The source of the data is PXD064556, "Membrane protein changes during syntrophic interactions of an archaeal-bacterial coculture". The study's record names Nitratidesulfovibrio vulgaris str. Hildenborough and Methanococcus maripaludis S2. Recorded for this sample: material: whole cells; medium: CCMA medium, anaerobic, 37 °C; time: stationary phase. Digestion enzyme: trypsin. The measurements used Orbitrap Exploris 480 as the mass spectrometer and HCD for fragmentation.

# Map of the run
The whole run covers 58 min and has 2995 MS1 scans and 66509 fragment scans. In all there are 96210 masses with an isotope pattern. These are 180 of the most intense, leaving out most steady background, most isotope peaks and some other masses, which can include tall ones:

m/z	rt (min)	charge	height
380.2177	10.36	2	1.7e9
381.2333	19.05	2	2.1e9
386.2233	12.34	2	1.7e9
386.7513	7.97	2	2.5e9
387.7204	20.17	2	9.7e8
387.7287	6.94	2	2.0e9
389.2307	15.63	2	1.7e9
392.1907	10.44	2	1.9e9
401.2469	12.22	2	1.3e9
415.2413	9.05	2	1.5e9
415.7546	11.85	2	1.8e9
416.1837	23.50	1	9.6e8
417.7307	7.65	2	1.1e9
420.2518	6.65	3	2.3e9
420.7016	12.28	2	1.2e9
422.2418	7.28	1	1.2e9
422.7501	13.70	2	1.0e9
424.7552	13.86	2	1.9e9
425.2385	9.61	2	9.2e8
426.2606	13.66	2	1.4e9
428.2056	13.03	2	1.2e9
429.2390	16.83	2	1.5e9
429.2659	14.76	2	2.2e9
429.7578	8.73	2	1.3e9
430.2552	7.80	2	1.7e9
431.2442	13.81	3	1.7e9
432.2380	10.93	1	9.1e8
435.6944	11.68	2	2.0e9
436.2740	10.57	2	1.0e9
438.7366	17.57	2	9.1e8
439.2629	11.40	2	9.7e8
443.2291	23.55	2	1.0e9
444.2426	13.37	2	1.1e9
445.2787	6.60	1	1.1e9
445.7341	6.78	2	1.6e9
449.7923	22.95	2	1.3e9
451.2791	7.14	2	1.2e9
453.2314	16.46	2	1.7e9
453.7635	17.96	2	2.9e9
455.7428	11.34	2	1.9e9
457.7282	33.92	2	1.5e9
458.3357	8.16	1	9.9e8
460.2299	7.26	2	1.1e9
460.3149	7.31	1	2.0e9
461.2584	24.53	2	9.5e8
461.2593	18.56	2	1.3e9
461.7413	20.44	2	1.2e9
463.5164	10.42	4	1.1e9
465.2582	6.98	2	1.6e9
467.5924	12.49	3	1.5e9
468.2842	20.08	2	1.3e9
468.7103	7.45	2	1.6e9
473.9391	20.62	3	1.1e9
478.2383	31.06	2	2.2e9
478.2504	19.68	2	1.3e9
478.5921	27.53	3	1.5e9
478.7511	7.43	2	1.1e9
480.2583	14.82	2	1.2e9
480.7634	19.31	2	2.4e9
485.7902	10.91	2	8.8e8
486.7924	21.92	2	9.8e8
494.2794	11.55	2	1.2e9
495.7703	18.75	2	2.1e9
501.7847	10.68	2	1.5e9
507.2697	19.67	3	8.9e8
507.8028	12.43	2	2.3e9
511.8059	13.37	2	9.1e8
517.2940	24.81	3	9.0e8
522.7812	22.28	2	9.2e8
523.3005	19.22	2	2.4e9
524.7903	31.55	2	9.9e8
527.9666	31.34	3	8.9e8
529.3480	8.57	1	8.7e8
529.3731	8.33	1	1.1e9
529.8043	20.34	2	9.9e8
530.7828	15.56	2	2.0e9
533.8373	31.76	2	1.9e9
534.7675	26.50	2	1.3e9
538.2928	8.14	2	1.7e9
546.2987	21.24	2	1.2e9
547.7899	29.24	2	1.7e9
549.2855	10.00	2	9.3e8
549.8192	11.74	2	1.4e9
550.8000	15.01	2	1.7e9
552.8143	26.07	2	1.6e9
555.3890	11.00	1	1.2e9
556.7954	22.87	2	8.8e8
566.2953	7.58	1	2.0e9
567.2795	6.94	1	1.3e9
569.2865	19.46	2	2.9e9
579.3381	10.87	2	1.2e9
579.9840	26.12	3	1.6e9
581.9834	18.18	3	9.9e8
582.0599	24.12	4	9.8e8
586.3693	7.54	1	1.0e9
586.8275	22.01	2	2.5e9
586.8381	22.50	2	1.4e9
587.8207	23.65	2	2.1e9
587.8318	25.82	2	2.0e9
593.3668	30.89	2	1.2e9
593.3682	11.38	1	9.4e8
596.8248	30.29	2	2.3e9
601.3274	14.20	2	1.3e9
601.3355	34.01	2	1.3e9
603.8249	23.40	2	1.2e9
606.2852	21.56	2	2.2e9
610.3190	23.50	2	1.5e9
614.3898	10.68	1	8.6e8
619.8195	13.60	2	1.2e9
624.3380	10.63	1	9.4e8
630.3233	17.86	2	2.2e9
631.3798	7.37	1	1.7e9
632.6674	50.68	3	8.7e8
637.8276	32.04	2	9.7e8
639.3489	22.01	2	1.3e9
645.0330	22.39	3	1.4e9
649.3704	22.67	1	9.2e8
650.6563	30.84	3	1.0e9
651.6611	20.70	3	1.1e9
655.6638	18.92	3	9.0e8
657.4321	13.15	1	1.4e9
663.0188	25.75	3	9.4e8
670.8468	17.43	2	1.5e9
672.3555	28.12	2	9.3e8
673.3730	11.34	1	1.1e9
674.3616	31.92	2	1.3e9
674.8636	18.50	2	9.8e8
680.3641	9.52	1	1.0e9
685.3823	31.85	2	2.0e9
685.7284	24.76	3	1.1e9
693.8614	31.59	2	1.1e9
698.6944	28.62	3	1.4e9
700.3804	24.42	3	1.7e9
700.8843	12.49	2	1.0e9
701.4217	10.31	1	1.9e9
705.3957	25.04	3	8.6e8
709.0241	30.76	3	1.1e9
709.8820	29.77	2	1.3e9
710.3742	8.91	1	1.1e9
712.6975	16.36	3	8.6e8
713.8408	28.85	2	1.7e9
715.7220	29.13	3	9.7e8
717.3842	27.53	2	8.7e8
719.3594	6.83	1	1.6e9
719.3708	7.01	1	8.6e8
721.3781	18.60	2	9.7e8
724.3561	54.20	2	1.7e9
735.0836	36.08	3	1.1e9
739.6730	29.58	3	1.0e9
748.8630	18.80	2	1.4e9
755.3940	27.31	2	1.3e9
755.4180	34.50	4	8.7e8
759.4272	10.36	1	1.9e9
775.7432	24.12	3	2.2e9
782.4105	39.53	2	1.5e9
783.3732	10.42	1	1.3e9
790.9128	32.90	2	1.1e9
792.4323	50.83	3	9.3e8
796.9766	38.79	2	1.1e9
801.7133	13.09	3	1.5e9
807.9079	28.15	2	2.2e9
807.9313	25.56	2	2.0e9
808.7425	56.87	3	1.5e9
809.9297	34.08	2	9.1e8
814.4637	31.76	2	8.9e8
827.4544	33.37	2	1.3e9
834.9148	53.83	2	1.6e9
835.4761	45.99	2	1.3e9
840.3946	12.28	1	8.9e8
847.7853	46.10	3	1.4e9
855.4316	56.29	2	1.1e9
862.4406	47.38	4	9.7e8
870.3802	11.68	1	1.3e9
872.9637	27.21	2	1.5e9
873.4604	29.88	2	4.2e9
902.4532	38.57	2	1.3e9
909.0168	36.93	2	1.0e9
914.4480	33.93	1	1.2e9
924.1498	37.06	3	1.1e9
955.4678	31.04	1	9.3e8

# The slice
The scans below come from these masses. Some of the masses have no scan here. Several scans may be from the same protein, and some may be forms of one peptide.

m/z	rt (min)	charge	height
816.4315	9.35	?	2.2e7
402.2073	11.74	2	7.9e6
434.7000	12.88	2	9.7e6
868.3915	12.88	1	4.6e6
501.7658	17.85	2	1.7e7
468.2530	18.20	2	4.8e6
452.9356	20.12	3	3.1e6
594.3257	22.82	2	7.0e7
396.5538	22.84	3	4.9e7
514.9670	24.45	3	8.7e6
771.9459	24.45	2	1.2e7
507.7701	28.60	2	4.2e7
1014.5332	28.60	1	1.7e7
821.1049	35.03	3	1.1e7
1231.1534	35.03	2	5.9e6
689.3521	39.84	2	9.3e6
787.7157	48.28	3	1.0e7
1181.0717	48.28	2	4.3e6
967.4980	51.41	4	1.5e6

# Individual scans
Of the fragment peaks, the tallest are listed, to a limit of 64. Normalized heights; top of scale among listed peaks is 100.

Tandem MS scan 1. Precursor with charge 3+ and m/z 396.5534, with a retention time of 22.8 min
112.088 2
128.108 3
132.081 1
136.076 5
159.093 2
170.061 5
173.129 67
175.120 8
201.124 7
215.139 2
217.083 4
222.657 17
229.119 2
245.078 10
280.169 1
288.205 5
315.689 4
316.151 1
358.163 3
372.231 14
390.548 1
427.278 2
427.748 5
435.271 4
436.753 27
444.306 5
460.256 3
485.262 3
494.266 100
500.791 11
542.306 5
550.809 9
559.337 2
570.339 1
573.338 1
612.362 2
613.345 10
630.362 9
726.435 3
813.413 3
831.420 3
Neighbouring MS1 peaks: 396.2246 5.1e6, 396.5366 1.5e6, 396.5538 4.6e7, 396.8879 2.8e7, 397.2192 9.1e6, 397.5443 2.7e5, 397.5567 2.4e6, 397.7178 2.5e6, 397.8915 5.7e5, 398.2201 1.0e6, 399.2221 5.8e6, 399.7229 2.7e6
Proposed sequence: SLDEIADLRR, 99%
What each peak is:
m/z 112.09: imm. R-NH3
m/z 173.13: a2
m/z 175.12: y1
m/z 201.12: b2
m/z 217.08: int(DE-CO)
m/z 222.66: y3 2+
m/z 229.12: int(LD)
m/z 245.08: int(DE)
m/z 280.17: y4 2+
m/z 315.69: y5 2+
m/z 316.15: b3
m/z 358.16: int(LDE)
m/z 372.23: y6 2+
m/z 390.55: p-H2O 3+
m/z 427.28: y3-NH3
m/z 427.75: y7-H2O 2+
m/z 436.75: y7 2+
m/z 444.31: y3
m/z 485.26: y8-H2O 2+
m/z 494.27: y8 2+
m/z 542.31: y4-NH3
m/z 550.81: y9 2+
m/z 559.34: y4
m/z 612.36: y5-H2O
m/z 613.35: y5-NH3
m/z 726.44: y6-NH3

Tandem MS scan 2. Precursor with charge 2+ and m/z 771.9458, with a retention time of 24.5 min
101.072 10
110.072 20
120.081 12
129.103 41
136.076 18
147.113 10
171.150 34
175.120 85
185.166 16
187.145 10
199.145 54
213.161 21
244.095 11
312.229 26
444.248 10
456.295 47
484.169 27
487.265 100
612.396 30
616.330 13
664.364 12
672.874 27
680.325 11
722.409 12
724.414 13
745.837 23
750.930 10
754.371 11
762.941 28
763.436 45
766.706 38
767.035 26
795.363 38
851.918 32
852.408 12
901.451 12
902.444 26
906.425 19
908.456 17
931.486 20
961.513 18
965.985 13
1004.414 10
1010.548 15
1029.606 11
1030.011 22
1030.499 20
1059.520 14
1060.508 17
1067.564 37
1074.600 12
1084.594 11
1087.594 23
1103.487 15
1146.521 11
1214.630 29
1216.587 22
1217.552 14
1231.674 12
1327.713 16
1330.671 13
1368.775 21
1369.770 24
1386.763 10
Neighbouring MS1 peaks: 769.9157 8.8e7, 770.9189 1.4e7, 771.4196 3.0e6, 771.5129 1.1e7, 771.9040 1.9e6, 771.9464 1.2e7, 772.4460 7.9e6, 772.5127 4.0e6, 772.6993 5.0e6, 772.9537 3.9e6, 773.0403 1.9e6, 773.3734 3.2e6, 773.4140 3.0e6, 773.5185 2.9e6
Proposed sequence: VVLFGSQAERPLAR, 99%
What each peak is:
m/z 101.07: imm. Q
m/z 120.08: imm. F
m/z 171.15: a2
m/z 175.12: y1
m/z 185.17: int(VL-CO)
m/z 199.15: b2
m/z 213.16: int(VL)
m/z 312.23: b3
m/z 456.30: y4
m/z 612.40: y5
m/z 616.33: y11 2+
m/z 664.36: y12-NH3 2+
m/z 672.87: y12 2+
m/z 722.41: y13 2+
m/z 724.41: y6-NH3
m/z 762.94: p-H2O 2+
m/z 763.44: p-NH3 2+
m/z 931.49: b9
m/z 1010.55: y9-NH3
m/z 1067.56: y10-NH3
m/z 1084.59: y10
m/z 1087.59: b10
m/z 1214.63: y11-NH3
m/z 1231.67: y11
m/z 1327.71: y12-NH3
m/z 1368.78: b13
m/z 1369.77: b13 isotope

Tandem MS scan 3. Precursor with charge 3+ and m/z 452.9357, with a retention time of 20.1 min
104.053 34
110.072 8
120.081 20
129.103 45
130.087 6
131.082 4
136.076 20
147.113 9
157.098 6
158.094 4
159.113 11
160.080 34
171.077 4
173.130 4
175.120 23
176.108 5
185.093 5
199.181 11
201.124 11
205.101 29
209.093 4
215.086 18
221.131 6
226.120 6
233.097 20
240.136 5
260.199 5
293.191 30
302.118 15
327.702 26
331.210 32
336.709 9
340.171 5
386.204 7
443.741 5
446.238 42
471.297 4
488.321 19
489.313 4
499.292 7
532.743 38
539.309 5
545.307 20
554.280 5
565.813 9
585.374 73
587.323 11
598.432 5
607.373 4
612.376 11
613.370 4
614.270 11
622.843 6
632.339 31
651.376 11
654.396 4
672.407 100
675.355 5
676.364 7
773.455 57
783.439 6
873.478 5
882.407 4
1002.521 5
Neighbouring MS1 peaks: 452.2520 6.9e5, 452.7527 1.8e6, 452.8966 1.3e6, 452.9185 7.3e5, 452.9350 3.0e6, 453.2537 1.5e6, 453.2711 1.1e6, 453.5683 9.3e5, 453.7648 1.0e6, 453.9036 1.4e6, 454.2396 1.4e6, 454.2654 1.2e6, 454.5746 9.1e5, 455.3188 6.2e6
Proposed sequence: LIKEGALSVDGVR, 99%
What each peak is:
m/z 158.09: y1-NH3
m/z 175.12: y1
m/z 199.18: a2
m/z 331.21: y3
m/z 446.24: y4
m/z 545.31: y5
m/z 565.81: y11 2+
m/z 612.38: b6
m/z 632.34: y6
m/z 873.48: y9
m/z 1002.52: y10
Probable second peptide in the scan: MTSPSLLR/2 at m/z 452.75, with b2 233.10, y4 488.32, y5 585.37, y6 672.41, y7 773.46

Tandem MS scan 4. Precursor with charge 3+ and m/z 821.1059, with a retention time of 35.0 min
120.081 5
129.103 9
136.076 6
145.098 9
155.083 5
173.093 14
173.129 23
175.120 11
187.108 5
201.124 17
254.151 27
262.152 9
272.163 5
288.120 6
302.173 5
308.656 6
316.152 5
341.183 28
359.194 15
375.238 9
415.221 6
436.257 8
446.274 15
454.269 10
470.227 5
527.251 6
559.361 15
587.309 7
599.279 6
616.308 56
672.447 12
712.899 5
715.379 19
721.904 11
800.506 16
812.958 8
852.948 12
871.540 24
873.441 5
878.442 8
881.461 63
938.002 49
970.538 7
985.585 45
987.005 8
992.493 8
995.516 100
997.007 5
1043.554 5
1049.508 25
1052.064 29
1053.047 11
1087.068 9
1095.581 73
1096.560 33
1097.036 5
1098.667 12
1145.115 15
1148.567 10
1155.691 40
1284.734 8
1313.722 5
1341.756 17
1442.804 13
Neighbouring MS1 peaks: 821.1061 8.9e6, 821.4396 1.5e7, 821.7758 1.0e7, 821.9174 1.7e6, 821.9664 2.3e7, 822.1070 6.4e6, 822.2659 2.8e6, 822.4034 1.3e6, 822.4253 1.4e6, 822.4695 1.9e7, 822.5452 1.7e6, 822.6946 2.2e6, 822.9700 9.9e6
Proposed sequence: ATVSIDIGGRPFVVGNYVPNTER, 99%
What each peak is:
m/z 120.08: imm. F
m/z 136.08: imm. Y
m/z 145.10: a2
m/z 155.08: b2-H2O
m/z 173.09: b2
m/z 175.12: y1
m/z 187.11: int(VS)
m/z 254.15: b3-H2O
m/z 272.16: b3
m/z 308.66: y5 2+
m/z 316.15: int(SID)
m/z 341.18: b4-H2O
m/z 359.19: b4
m/z 415.22: int(VSID)
m/z 454.27: b5-H2O
m/z 587.31: b6
m/z 599.28: y5-NH3
m/z 616.31: y5
m/z 715.38: y6
m/z 852.95: y15 2+
m/z 878.44: y7
m/z 881.46: y16 2+
m/z 938.00: y17 2+
m/z 970.54: b10
m/z 987.01: y18-NH3 2+
m/z 992.49: y8
m/z 995.52: y18 2+
m/z 1043.55: y19-NH3 2+
m/z 1049.51: y9
m/z 1052.06: y19 2+
m/z 1087.07: y20-NH3 2+
m/z 1095.58: y20 2+
m/z 1145.12: y21 2+
m/z 1148.57: y10
m/z 1313.72: b13
Probable second peptide in the scan: SITGEGLNAQILALSR/2 at m/z 821.97, with b2 201.12, y2 262.15, b3 302.17, y3 375.24, y4 446.27, y5 559.36, y6 672.45, y7 800.51, y8 871.54, y9 985.59, y10 1098.67, y11 1155.69, y12 1284.73, y13 1341.76, y14 1442.80

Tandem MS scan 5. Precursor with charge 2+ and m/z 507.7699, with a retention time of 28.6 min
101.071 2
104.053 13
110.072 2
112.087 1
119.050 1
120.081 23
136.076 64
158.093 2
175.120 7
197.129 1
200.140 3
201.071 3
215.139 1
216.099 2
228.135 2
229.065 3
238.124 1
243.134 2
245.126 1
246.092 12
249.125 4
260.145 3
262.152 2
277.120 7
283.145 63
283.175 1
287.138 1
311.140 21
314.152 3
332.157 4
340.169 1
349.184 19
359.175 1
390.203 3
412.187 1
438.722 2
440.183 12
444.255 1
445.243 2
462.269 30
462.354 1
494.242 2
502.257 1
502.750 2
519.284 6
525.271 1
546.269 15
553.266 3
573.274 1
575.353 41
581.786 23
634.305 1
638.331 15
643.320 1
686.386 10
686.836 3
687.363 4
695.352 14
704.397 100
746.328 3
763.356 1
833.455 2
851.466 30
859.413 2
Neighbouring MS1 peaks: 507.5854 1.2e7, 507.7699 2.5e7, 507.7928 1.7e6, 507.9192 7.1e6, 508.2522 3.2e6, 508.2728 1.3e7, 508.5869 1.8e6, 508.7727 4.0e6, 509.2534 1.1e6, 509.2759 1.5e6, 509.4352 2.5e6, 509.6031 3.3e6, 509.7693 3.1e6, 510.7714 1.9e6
Proposed sequence: YFELISSR, 99%
What each peak is:
m/z 112.09: imm. R-NH3
m/z 120.08: imm. F
m/z 136.08: imm. Y
m/z 158.09: y1-NH3
m/z 175.12: y1
m/z 215.14: int(EL-CO)
m/z 243.13: int(EL)
m/z 245.13: y2-NH3
m/z 249.13: int(FE-CO)
m/z 262.15: y2
m/z 277.12: int(FE)
m/z 283.15: a2
m/z 311.14: b2
m/z 332.16: y3-NH3
m/z 349.18: y3
m/z 390.20: int(FEL)
m/z 412.19: a3
m/z 440.18: b3
m/z 444.26: y4-H2O
m/z 445.24: y4-NH3
m/z 462.27: y4
m/z 525.27: a4
m/z 553.27: b4
m/z 575.35: y5
m/z 686.39: y6-H2O
m/z 687.36: y6-NH3
m/z 704.40: y6
m/z 833.46: y7-H2O
m/z 851.47: y7

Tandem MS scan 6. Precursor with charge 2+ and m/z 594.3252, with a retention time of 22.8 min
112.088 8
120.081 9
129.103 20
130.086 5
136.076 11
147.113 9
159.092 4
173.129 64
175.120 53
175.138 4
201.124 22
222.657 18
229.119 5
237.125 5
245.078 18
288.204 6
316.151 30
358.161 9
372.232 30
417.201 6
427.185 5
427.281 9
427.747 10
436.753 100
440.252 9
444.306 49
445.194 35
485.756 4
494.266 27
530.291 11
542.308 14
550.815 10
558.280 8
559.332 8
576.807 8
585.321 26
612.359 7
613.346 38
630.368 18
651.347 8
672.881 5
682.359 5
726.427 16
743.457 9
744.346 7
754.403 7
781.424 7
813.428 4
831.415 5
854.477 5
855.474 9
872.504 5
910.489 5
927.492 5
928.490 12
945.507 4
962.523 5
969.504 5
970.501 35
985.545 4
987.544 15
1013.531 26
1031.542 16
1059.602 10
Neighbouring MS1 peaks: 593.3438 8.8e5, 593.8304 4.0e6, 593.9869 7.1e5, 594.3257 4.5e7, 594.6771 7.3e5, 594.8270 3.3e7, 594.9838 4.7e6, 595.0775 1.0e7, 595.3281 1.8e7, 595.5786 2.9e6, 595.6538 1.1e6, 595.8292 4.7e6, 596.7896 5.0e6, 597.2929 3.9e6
Same neutral mass as scan 1, at another charge and at about the same time. Shared peaks include scan 1's b3, y1, y3, y4, y6 2+, y7 2+, y8 2+ and y9 2+.
Proposed sequence: SLDEIADLRR, 99%
What each peak is:
m/z 112.09: imm. R-NH3
m/z 173.13: a2
m/z 175.12: y1
m/z 201.12: b2
m/z 229.12: int(LD)
m/z 245.08: int(DE)
m/z 316.15: b3
m/z 358.16: int(LDE)
m/z 372.23: y6 2+
m/z 417.20: a4
m/z 427.19: b4-H2O
m/z 427.28: y3-NH3
m/z 427.75: y7-H2O 2+
m/z 436.75: y7 2+
m/z 444.31: y3
m/z 445.19: b4
m/z 485.76: y8-NH3 2+
m/z 494.27: y8 2+
m/z 542.31: y4-NH3
m/z 550.82: y9 2+
m/z 558.28: b5
m/z 559.33: y4
m/z 585.32: p-H2O 2+
m/z 612.36: y5-H2O
m/z 613.35: y5-NH3
m/z 630.37: y5
m/z 726.43: y6-NH3
m/z 743.46: y6
m/z 744.35: b7
m/z 855.47: y7-NH3
m/z 872.50: y7
m/z 969.50: y8-H2O
m/z 970.50: y8-NH3
m/z 1013.53: b9

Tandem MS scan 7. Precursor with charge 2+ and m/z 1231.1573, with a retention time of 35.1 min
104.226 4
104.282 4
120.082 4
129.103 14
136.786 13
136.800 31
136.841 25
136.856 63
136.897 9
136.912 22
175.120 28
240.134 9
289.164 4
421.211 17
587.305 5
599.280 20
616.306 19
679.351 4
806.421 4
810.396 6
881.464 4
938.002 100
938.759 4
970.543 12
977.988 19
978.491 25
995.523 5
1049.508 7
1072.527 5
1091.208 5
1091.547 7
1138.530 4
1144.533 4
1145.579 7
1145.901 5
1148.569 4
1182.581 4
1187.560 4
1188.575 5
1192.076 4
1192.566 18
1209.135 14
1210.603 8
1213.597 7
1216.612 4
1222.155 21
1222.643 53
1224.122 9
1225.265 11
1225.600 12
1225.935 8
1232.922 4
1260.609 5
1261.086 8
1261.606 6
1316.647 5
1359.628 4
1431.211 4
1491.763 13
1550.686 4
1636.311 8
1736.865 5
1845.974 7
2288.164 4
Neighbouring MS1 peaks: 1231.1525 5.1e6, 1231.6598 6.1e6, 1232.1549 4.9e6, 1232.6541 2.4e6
The same neutral mass as scan 4, in a different charge state and at about the same time. Recurring here: scan 4's b10, y1, y5, y9, y10, y16 2+, y17 2+ and y18 2+.
Proposed sequence: ATVSIDIGGRPFVVGNYVPNTER, 90%
What each peak is:
m/z 120.08: imm. F
m/z 175.12: y1
m/z 587.31: b6
m/z 599.28: y5-NH3
m/z 616.31: y5
m/z 881.46: y16 2+
m/z 938.00: y17 2+
m/z 970.54: b10
m/z 995.52: y18 2+
m/z 1049.51: y9
m/z 1148.57: y10
m/z 1222.16: p-H2O 2+
m/z 1222.64: p-NH3 2+
m/z 1491.76: y13
m/z 1845.97: b18

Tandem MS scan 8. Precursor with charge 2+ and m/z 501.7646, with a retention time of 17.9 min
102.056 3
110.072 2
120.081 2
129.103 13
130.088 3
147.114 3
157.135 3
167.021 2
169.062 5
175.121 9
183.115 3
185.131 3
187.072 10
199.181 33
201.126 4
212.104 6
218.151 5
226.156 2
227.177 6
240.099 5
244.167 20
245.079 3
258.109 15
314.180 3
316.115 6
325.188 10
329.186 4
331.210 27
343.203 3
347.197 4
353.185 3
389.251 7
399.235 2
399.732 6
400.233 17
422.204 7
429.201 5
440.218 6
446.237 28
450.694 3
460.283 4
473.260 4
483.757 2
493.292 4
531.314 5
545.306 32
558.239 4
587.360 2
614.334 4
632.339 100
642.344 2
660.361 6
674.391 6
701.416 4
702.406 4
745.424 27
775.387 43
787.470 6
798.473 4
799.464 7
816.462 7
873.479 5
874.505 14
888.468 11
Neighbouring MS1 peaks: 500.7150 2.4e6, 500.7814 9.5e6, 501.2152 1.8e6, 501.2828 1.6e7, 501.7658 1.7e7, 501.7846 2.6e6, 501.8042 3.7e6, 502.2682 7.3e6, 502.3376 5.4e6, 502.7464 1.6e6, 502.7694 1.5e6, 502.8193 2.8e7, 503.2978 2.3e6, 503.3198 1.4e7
Against scan 3, this peptide measures about 354.27 Da lighter. Shared peaks include scan 3's y1, y3, y4, y5, y6 and y9. Moved by the same mass: that scan's b6 to 258.11 (b3 here).
Proposed sequence: EGALSVDGVR, 99%
What each peak is:
m/z 102.06: a1
m/z 157.14: int(AL-CO)
m/z 169.06: b2-H2O
m/z 175.12: y1
m/z 183.12: int(LS-H2O)
m/z 185.13: int(AL)
m/z 187.07: b2
m/z 201.13: int(LS)
m/z 240.10: b3-H2O
m/z 258.11: b3
m/z 314.18: y3-NH3
m/z 329.19: int(GALS)
m/z 331.21: y3
m/z 353.19: b4-H2O
m/z 399.73: y8-H2O 2+
m/z 440.22: b5-H2O
m/z 446.24: y4
m/z 545.31: y5
m/z 614.33: y6-H2O
m/z 632.34: y6
m/z 745.42: y7
m/z 816.46: y8
m/z 873.48: y9

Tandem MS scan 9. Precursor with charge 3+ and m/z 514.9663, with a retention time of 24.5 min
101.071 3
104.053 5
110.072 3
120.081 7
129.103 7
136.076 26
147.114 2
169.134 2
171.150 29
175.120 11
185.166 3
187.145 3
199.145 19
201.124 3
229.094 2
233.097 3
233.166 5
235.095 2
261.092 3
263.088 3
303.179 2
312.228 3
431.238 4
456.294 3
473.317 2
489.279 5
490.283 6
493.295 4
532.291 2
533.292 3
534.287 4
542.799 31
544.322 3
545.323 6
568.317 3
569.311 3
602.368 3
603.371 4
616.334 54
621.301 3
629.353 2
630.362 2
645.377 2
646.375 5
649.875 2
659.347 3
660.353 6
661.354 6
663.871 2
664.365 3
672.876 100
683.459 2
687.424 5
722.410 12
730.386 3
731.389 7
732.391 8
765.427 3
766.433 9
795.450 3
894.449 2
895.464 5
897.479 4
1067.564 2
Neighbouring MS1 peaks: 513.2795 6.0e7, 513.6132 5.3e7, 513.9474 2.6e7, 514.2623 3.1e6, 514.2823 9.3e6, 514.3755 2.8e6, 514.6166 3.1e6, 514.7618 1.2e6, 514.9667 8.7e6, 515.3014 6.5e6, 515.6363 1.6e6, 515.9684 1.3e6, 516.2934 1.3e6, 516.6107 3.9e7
Same neutral mass as scan 2, in a different charge state and at about the same time. Recurring here: that scan's b2, b3, y1, y4, y11 2+, y12 2+ and y13 2+.
Proposed sequence: VVLFGSQAERPLAR, 90%
What each peak is:
m/z 101.07: imm. Q
m/z 120.08: imm. F
m/z 171.15: a2
m/z 175.12: y1
m/z 199.15: b2
m/z 312.23: b3
m/z 456.29: y4
m/z 534.29: y10-NH3 2+
m/z 542.80: y10 2+
m/z 616.33: y11 2+
m/z 663.87: y12-H2O 2+
m/z 664.37: y12-NH3 2+
m/z 672.88: y12 2+
m/z 722.41: y13 2+
m/z 795.45: y7-NH3
m/z 1067.56: y10-NH3

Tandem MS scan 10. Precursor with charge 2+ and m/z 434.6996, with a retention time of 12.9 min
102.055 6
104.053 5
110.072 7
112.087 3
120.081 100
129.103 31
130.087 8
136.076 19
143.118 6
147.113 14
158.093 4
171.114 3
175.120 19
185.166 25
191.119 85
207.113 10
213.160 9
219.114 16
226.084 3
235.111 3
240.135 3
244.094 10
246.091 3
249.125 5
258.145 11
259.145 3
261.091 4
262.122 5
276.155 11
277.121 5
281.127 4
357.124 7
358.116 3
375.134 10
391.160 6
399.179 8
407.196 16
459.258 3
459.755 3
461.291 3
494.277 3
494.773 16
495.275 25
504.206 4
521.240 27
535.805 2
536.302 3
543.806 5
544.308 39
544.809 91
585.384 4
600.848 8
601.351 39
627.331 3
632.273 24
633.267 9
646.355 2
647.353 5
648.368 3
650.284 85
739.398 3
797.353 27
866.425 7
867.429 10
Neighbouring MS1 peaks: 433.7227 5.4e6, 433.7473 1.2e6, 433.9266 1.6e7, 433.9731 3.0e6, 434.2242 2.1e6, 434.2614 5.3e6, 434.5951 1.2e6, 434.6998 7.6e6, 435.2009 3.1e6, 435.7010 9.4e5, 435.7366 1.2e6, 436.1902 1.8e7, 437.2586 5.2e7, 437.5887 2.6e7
Proposed sequence: AFENMEK, 99%
What each peak is:
m/z 102.06: imm. E
m/z 104.05: imm. M
m/z 120.08: imm. F
m/z 129.10: y1-H2O
m/z 130.09: y1-NH3
m/z 147.11: y1
m/z 191.12: a2
m/z 219.11: b2
m/z 226.08: int(EN-H2O)
m/z 244.09: int(EN)
m/z 246.09: int(NM)
m/z 249.13: int(FE-CO)
m/z 258.15: y2-H2O
m/z 261.09: int(ME)
m/z 276.16: y2
m/z 277.12: int(FE)
m/z 357.12: int(ENM-H2O)
m/z 375.13: int(ENM)
m/z 391.16: int(FEN)
m/z 399.18: y6 2+
m/z 407.20: y3
m/z 521.24: y4
m/z 632.27: y5-H2O
m/z 650.28: y5
m/z 797.35: y6

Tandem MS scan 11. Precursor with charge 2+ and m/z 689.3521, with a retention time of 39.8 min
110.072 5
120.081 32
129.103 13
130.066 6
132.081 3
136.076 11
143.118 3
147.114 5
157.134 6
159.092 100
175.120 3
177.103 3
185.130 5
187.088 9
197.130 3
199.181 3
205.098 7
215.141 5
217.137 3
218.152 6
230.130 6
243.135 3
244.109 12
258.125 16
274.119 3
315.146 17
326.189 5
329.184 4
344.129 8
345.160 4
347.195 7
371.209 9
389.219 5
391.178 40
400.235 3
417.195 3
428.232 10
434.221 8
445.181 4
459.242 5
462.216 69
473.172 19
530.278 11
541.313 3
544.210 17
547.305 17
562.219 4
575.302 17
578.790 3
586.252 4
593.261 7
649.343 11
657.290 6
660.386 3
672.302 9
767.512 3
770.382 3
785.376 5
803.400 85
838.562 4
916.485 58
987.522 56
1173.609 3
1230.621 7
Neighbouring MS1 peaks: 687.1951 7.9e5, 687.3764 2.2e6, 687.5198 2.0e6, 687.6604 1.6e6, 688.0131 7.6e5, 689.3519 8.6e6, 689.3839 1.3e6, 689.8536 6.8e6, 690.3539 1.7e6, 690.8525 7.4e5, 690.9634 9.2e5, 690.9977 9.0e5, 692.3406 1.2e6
Proposed sequence: FGWAIIPMDEAK, 99%
What each peak is:
m/z 120.08: imm. F
m/z 129.10: y1-H2O
m/z 147.11: y1
m/z 157.13: int(AI-CO)
m/z 159.09: imm. W
m/z 177.10: a2
m/z 185.13: int(AI)
m/z 187.09: b2-H2O
m/z 205.10: b2
m/z 218.15: y2
m/z 230.13: int(WA-CO)
m/z 244.11: int(GW)
m/z 258.13: int(WA)
m/z 315.15: int(GWA)
m/z 329.18: y3-H2O
m/z 344.13: int(PMD)
m/z 347.20: y3
m/z 371.21: int(WAI)
m/z 391.18: b3
m/z 428.23: int(GWAI)
m/z 434.22: a4
m/z 462.22: b4
m/z 473.17: int(PMDE)
m/z 544.21: int(PMDEA)
m/z 547.31: a5
m/z 575.30: b5
m/z 578.79: y10-NH3 2+
m/z 593.26: y5
m/z 672.30: y6-H2O
m/z 803.40: y7
m/z 916.49: b8
m/z 987.52: y9
m/z 1173.61: y10
m/z 1230.62: y11

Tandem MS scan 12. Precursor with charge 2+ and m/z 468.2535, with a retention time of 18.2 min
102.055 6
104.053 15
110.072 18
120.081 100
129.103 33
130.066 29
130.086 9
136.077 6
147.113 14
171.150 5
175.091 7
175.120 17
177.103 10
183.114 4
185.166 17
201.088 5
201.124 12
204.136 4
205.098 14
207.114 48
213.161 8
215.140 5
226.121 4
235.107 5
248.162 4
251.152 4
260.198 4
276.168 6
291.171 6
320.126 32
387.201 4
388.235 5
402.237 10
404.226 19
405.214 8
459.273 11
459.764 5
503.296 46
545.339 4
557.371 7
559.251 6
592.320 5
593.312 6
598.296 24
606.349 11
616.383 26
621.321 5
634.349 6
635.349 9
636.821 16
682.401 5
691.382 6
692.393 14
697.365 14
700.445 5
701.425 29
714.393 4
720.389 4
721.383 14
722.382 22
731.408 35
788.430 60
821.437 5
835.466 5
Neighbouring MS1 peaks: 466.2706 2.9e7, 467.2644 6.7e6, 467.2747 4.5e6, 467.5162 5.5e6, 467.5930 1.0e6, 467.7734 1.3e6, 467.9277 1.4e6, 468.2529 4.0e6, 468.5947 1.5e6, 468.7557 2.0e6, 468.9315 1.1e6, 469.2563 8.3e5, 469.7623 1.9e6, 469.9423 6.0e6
Proposed sequence: FGDIVQTR, 99%
What each peak is:
m/z 120.08: imm. F
m/z 175.12: y1
m/z 177.10: a2
m/z 185.17: int(IV-CO)
m/z 205.10: b2
m/z 213.16: int(IV)
m/z 276.17: y2
m/z 320.13: b3
m/z 387.20: y3-NH3
m/z 404.23: y3
m/z 503.30: y4
m/z 616.38: y5
m/z 731.41: y6
m/z 788.43: y7

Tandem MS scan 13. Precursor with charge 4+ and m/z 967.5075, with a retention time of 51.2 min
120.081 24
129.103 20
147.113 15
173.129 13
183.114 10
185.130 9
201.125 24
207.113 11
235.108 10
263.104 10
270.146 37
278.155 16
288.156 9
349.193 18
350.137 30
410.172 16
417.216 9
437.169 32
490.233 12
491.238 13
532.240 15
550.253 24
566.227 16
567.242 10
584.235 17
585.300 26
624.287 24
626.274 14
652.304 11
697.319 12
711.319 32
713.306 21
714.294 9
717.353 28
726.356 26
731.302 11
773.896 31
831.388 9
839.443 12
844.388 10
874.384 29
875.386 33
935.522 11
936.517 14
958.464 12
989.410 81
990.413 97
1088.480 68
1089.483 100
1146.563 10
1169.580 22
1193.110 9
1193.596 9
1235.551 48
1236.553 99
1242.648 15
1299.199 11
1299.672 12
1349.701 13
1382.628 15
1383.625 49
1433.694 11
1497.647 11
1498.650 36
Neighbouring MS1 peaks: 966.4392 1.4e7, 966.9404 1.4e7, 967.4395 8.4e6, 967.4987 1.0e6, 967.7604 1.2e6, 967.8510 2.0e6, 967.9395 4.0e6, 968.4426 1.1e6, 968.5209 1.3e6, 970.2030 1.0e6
Proposed sequence: TEDLVGRTDWTGLVDALRGLDTVLTPDTGTMHLAAR, 60%; else something else, 40%
What each peak is:
m/z 585.30: y11 2+
m/z 1146.56: b32 3+
m/z 1169.58: y11
m/z 1193.11: b22 2+
m/z 1242.65: b23 2+
m/z 1299.20: b24 2+
m/z 1349.70: b25 2+
Probable second peptide in the scan: ISSFDFFVDYSGSMAMK/2 at m/z 966.43, with y1 147.11, b2 201.13, y2 278.16, b3 288.16, y3 349.19, b5 550.25, y6 624.29, b6 697.32, y7 711.32, b7 844.39, y8 874.38, y9 989.41, y10 1088.48, y11 1235.55, y12 1382.63, y13 1497.65

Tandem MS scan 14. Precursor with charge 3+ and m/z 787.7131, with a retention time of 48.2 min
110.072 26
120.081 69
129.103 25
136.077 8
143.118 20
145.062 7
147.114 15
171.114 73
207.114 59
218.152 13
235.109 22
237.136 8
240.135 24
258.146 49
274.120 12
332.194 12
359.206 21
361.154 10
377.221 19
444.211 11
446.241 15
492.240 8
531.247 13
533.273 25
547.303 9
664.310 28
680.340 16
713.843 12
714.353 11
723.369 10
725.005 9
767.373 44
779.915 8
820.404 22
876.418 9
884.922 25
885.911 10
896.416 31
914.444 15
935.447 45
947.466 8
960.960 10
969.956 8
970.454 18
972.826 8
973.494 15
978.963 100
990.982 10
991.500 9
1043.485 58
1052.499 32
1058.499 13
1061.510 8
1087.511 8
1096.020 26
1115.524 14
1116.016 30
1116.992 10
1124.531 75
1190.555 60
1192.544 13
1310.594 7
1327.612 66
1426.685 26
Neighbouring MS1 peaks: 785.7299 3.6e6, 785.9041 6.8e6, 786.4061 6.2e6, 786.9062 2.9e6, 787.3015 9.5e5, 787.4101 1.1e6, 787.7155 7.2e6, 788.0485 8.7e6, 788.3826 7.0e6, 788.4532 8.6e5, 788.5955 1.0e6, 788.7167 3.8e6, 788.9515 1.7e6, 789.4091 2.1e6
Proposed sequence: IGSFSTENVVHFFESFSNNAK, 99%
What each peak is:
m/z 110.07: imm. H
m/z 120.08: imm. F
m/z 129.10: y1-H2O
m/z 143.12: a2
m/z 145.06: int(GS)
m/z 147.11: y1
m/z 171.11: b2
m/z 207.11: int(SF-CO)
m/z 218.15: y2
m/z 235.11: int(SF)
m/z 237.14: int(VH)
m/z 240.14: b3-H2O
m/z 258.15: b3
m/z 332.19: y3
m/z 444.21: int(TENV)
m/z 446.24: y4
m/z 533.27: y5
m/z 664.31: y11 2+
m/z 680.34: y6
m/z 713.84: y12 2+
m/z 767.37: y7
m/z 820.40: y14 2+
m/z 876.42: y15-NH3 2+
m/z 884.92: y15 2+
m/z 896.42: y8
m/z 935.45: b9
m/z 969.96: y17-H2O 2+
m/z 970.45: y17-NH3 2+
m/z 978.96: y17 2+
m/z 1043.49: y9
m/z 1052.50: y18 2+
m/z 1087.51: y19-NH3 2+
m/z 1096.02: y19 2+
m/z 1115.52: y20-H2O 2+
m/z 1116.02: y20-NH3 2+
m/z 1124.53: y20 2+
m/z 1190.56: y10
m/z 1310.59: y11-NH3
m/z 1327.61: y11
m/z 1426.69: y12

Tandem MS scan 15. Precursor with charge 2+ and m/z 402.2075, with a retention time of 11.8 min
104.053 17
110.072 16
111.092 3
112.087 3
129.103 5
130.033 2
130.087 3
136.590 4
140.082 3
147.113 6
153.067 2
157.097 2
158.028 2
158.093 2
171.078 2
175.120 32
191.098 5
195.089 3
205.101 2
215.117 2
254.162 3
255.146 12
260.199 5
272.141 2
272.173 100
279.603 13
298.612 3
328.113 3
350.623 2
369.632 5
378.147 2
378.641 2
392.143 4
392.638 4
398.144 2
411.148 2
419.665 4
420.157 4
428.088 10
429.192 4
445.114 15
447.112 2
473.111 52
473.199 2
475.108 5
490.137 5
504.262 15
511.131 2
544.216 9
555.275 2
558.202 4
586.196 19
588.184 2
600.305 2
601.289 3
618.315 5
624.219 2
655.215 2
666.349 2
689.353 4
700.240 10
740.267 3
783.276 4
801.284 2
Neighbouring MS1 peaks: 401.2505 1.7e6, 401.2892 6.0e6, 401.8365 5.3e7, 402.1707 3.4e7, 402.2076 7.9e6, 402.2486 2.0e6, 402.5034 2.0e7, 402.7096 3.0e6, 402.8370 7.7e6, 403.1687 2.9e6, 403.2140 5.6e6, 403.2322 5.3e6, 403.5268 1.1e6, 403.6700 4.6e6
Proposed sequence: HGSFDLK, 90%
What each peak is:
m/z 110.07: imm. H
m/z 129.10: y1-H2O
m/z 130.09: y1-NH3
m/z 147.11: y1
m/z 195.09: b2
m/z 260.20: y2
m/z 429.19: b4
m/z 544.22: b5
m/z 666.35: y6

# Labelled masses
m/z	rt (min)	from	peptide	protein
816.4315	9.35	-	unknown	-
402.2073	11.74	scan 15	HGSFDLK	hisB
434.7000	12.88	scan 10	AFENMEK	hisB
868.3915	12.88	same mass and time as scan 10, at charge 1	AFENMEK	hisB
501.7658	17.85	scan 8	EGALSVDGVR	tyrS
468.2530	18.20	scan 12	FGDIVQTR	Heptosyltransferase family protein (Q72C20)
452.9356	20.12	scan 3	LIKEGALSVDGVR	tyrS
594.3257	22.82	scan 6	SLDEIADLRR	tyrS
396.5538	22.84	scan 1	SLDEIADLRR	tyrS
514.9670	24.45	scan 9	VVLFGSQAERPLAR	Heptosyltransferase family protein (Q72C20)
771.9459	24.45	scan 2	VVLFGSQAERPLAR	Heptosyltransferase family protein (Q72C20)
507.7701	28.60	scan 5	YFELISSR	tyrS
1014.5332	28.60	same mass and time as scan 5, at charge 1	YFELISSR	tyrS
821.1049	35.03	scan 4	ATVSIDIGGRPFVVGNYVPNTER	hisB
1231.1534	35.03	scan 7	ATVSIDIGGRPFVVGNYVPNTER	hisB
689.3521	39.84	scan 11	FGWAIIPMDEAK	hisB
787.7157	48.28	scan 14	IGSFSTENVVHFFESFSNNAK	hisB
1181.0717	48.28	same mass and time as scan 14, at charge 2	IGSFSTENVVHFFESFSNNAK	hisB
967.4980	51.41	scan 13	TEDLVGRTDWTGLVDALRGLDTVLTPDTGTMHLAAR (uncertain)	Heptosyltransferase family protein (Q72C20), if the peptide is right

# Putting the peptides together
- Scans 1, 3, 5, 6 and 8: 4 peptides of Tyrosine--tRNA ligase (tyrS, Q72DH6, Nitratidesulfovibrio vulgaris). These scans cover residues 259-276 and 358-370 of its 398 residues.
- Scans 2, 9 and 12: 2 peptides of Heptosyltransferase family protein (DVU_1464, Q72C20, Nitratidesulfovibrio vulgaris). These scans cover residues 12-19 and 203-216 of its 411 residues. Scan 13 may belong here too.
- Scans 4, 7, 10, 11, 14 and 15: 5 peptides of Imidazoleglycerol-phosphate dehydratase (hisB, P60888, Methanococcus maripaludis). These scans cover residues 46-52, 77-83 and 89-144 of its 190 residues.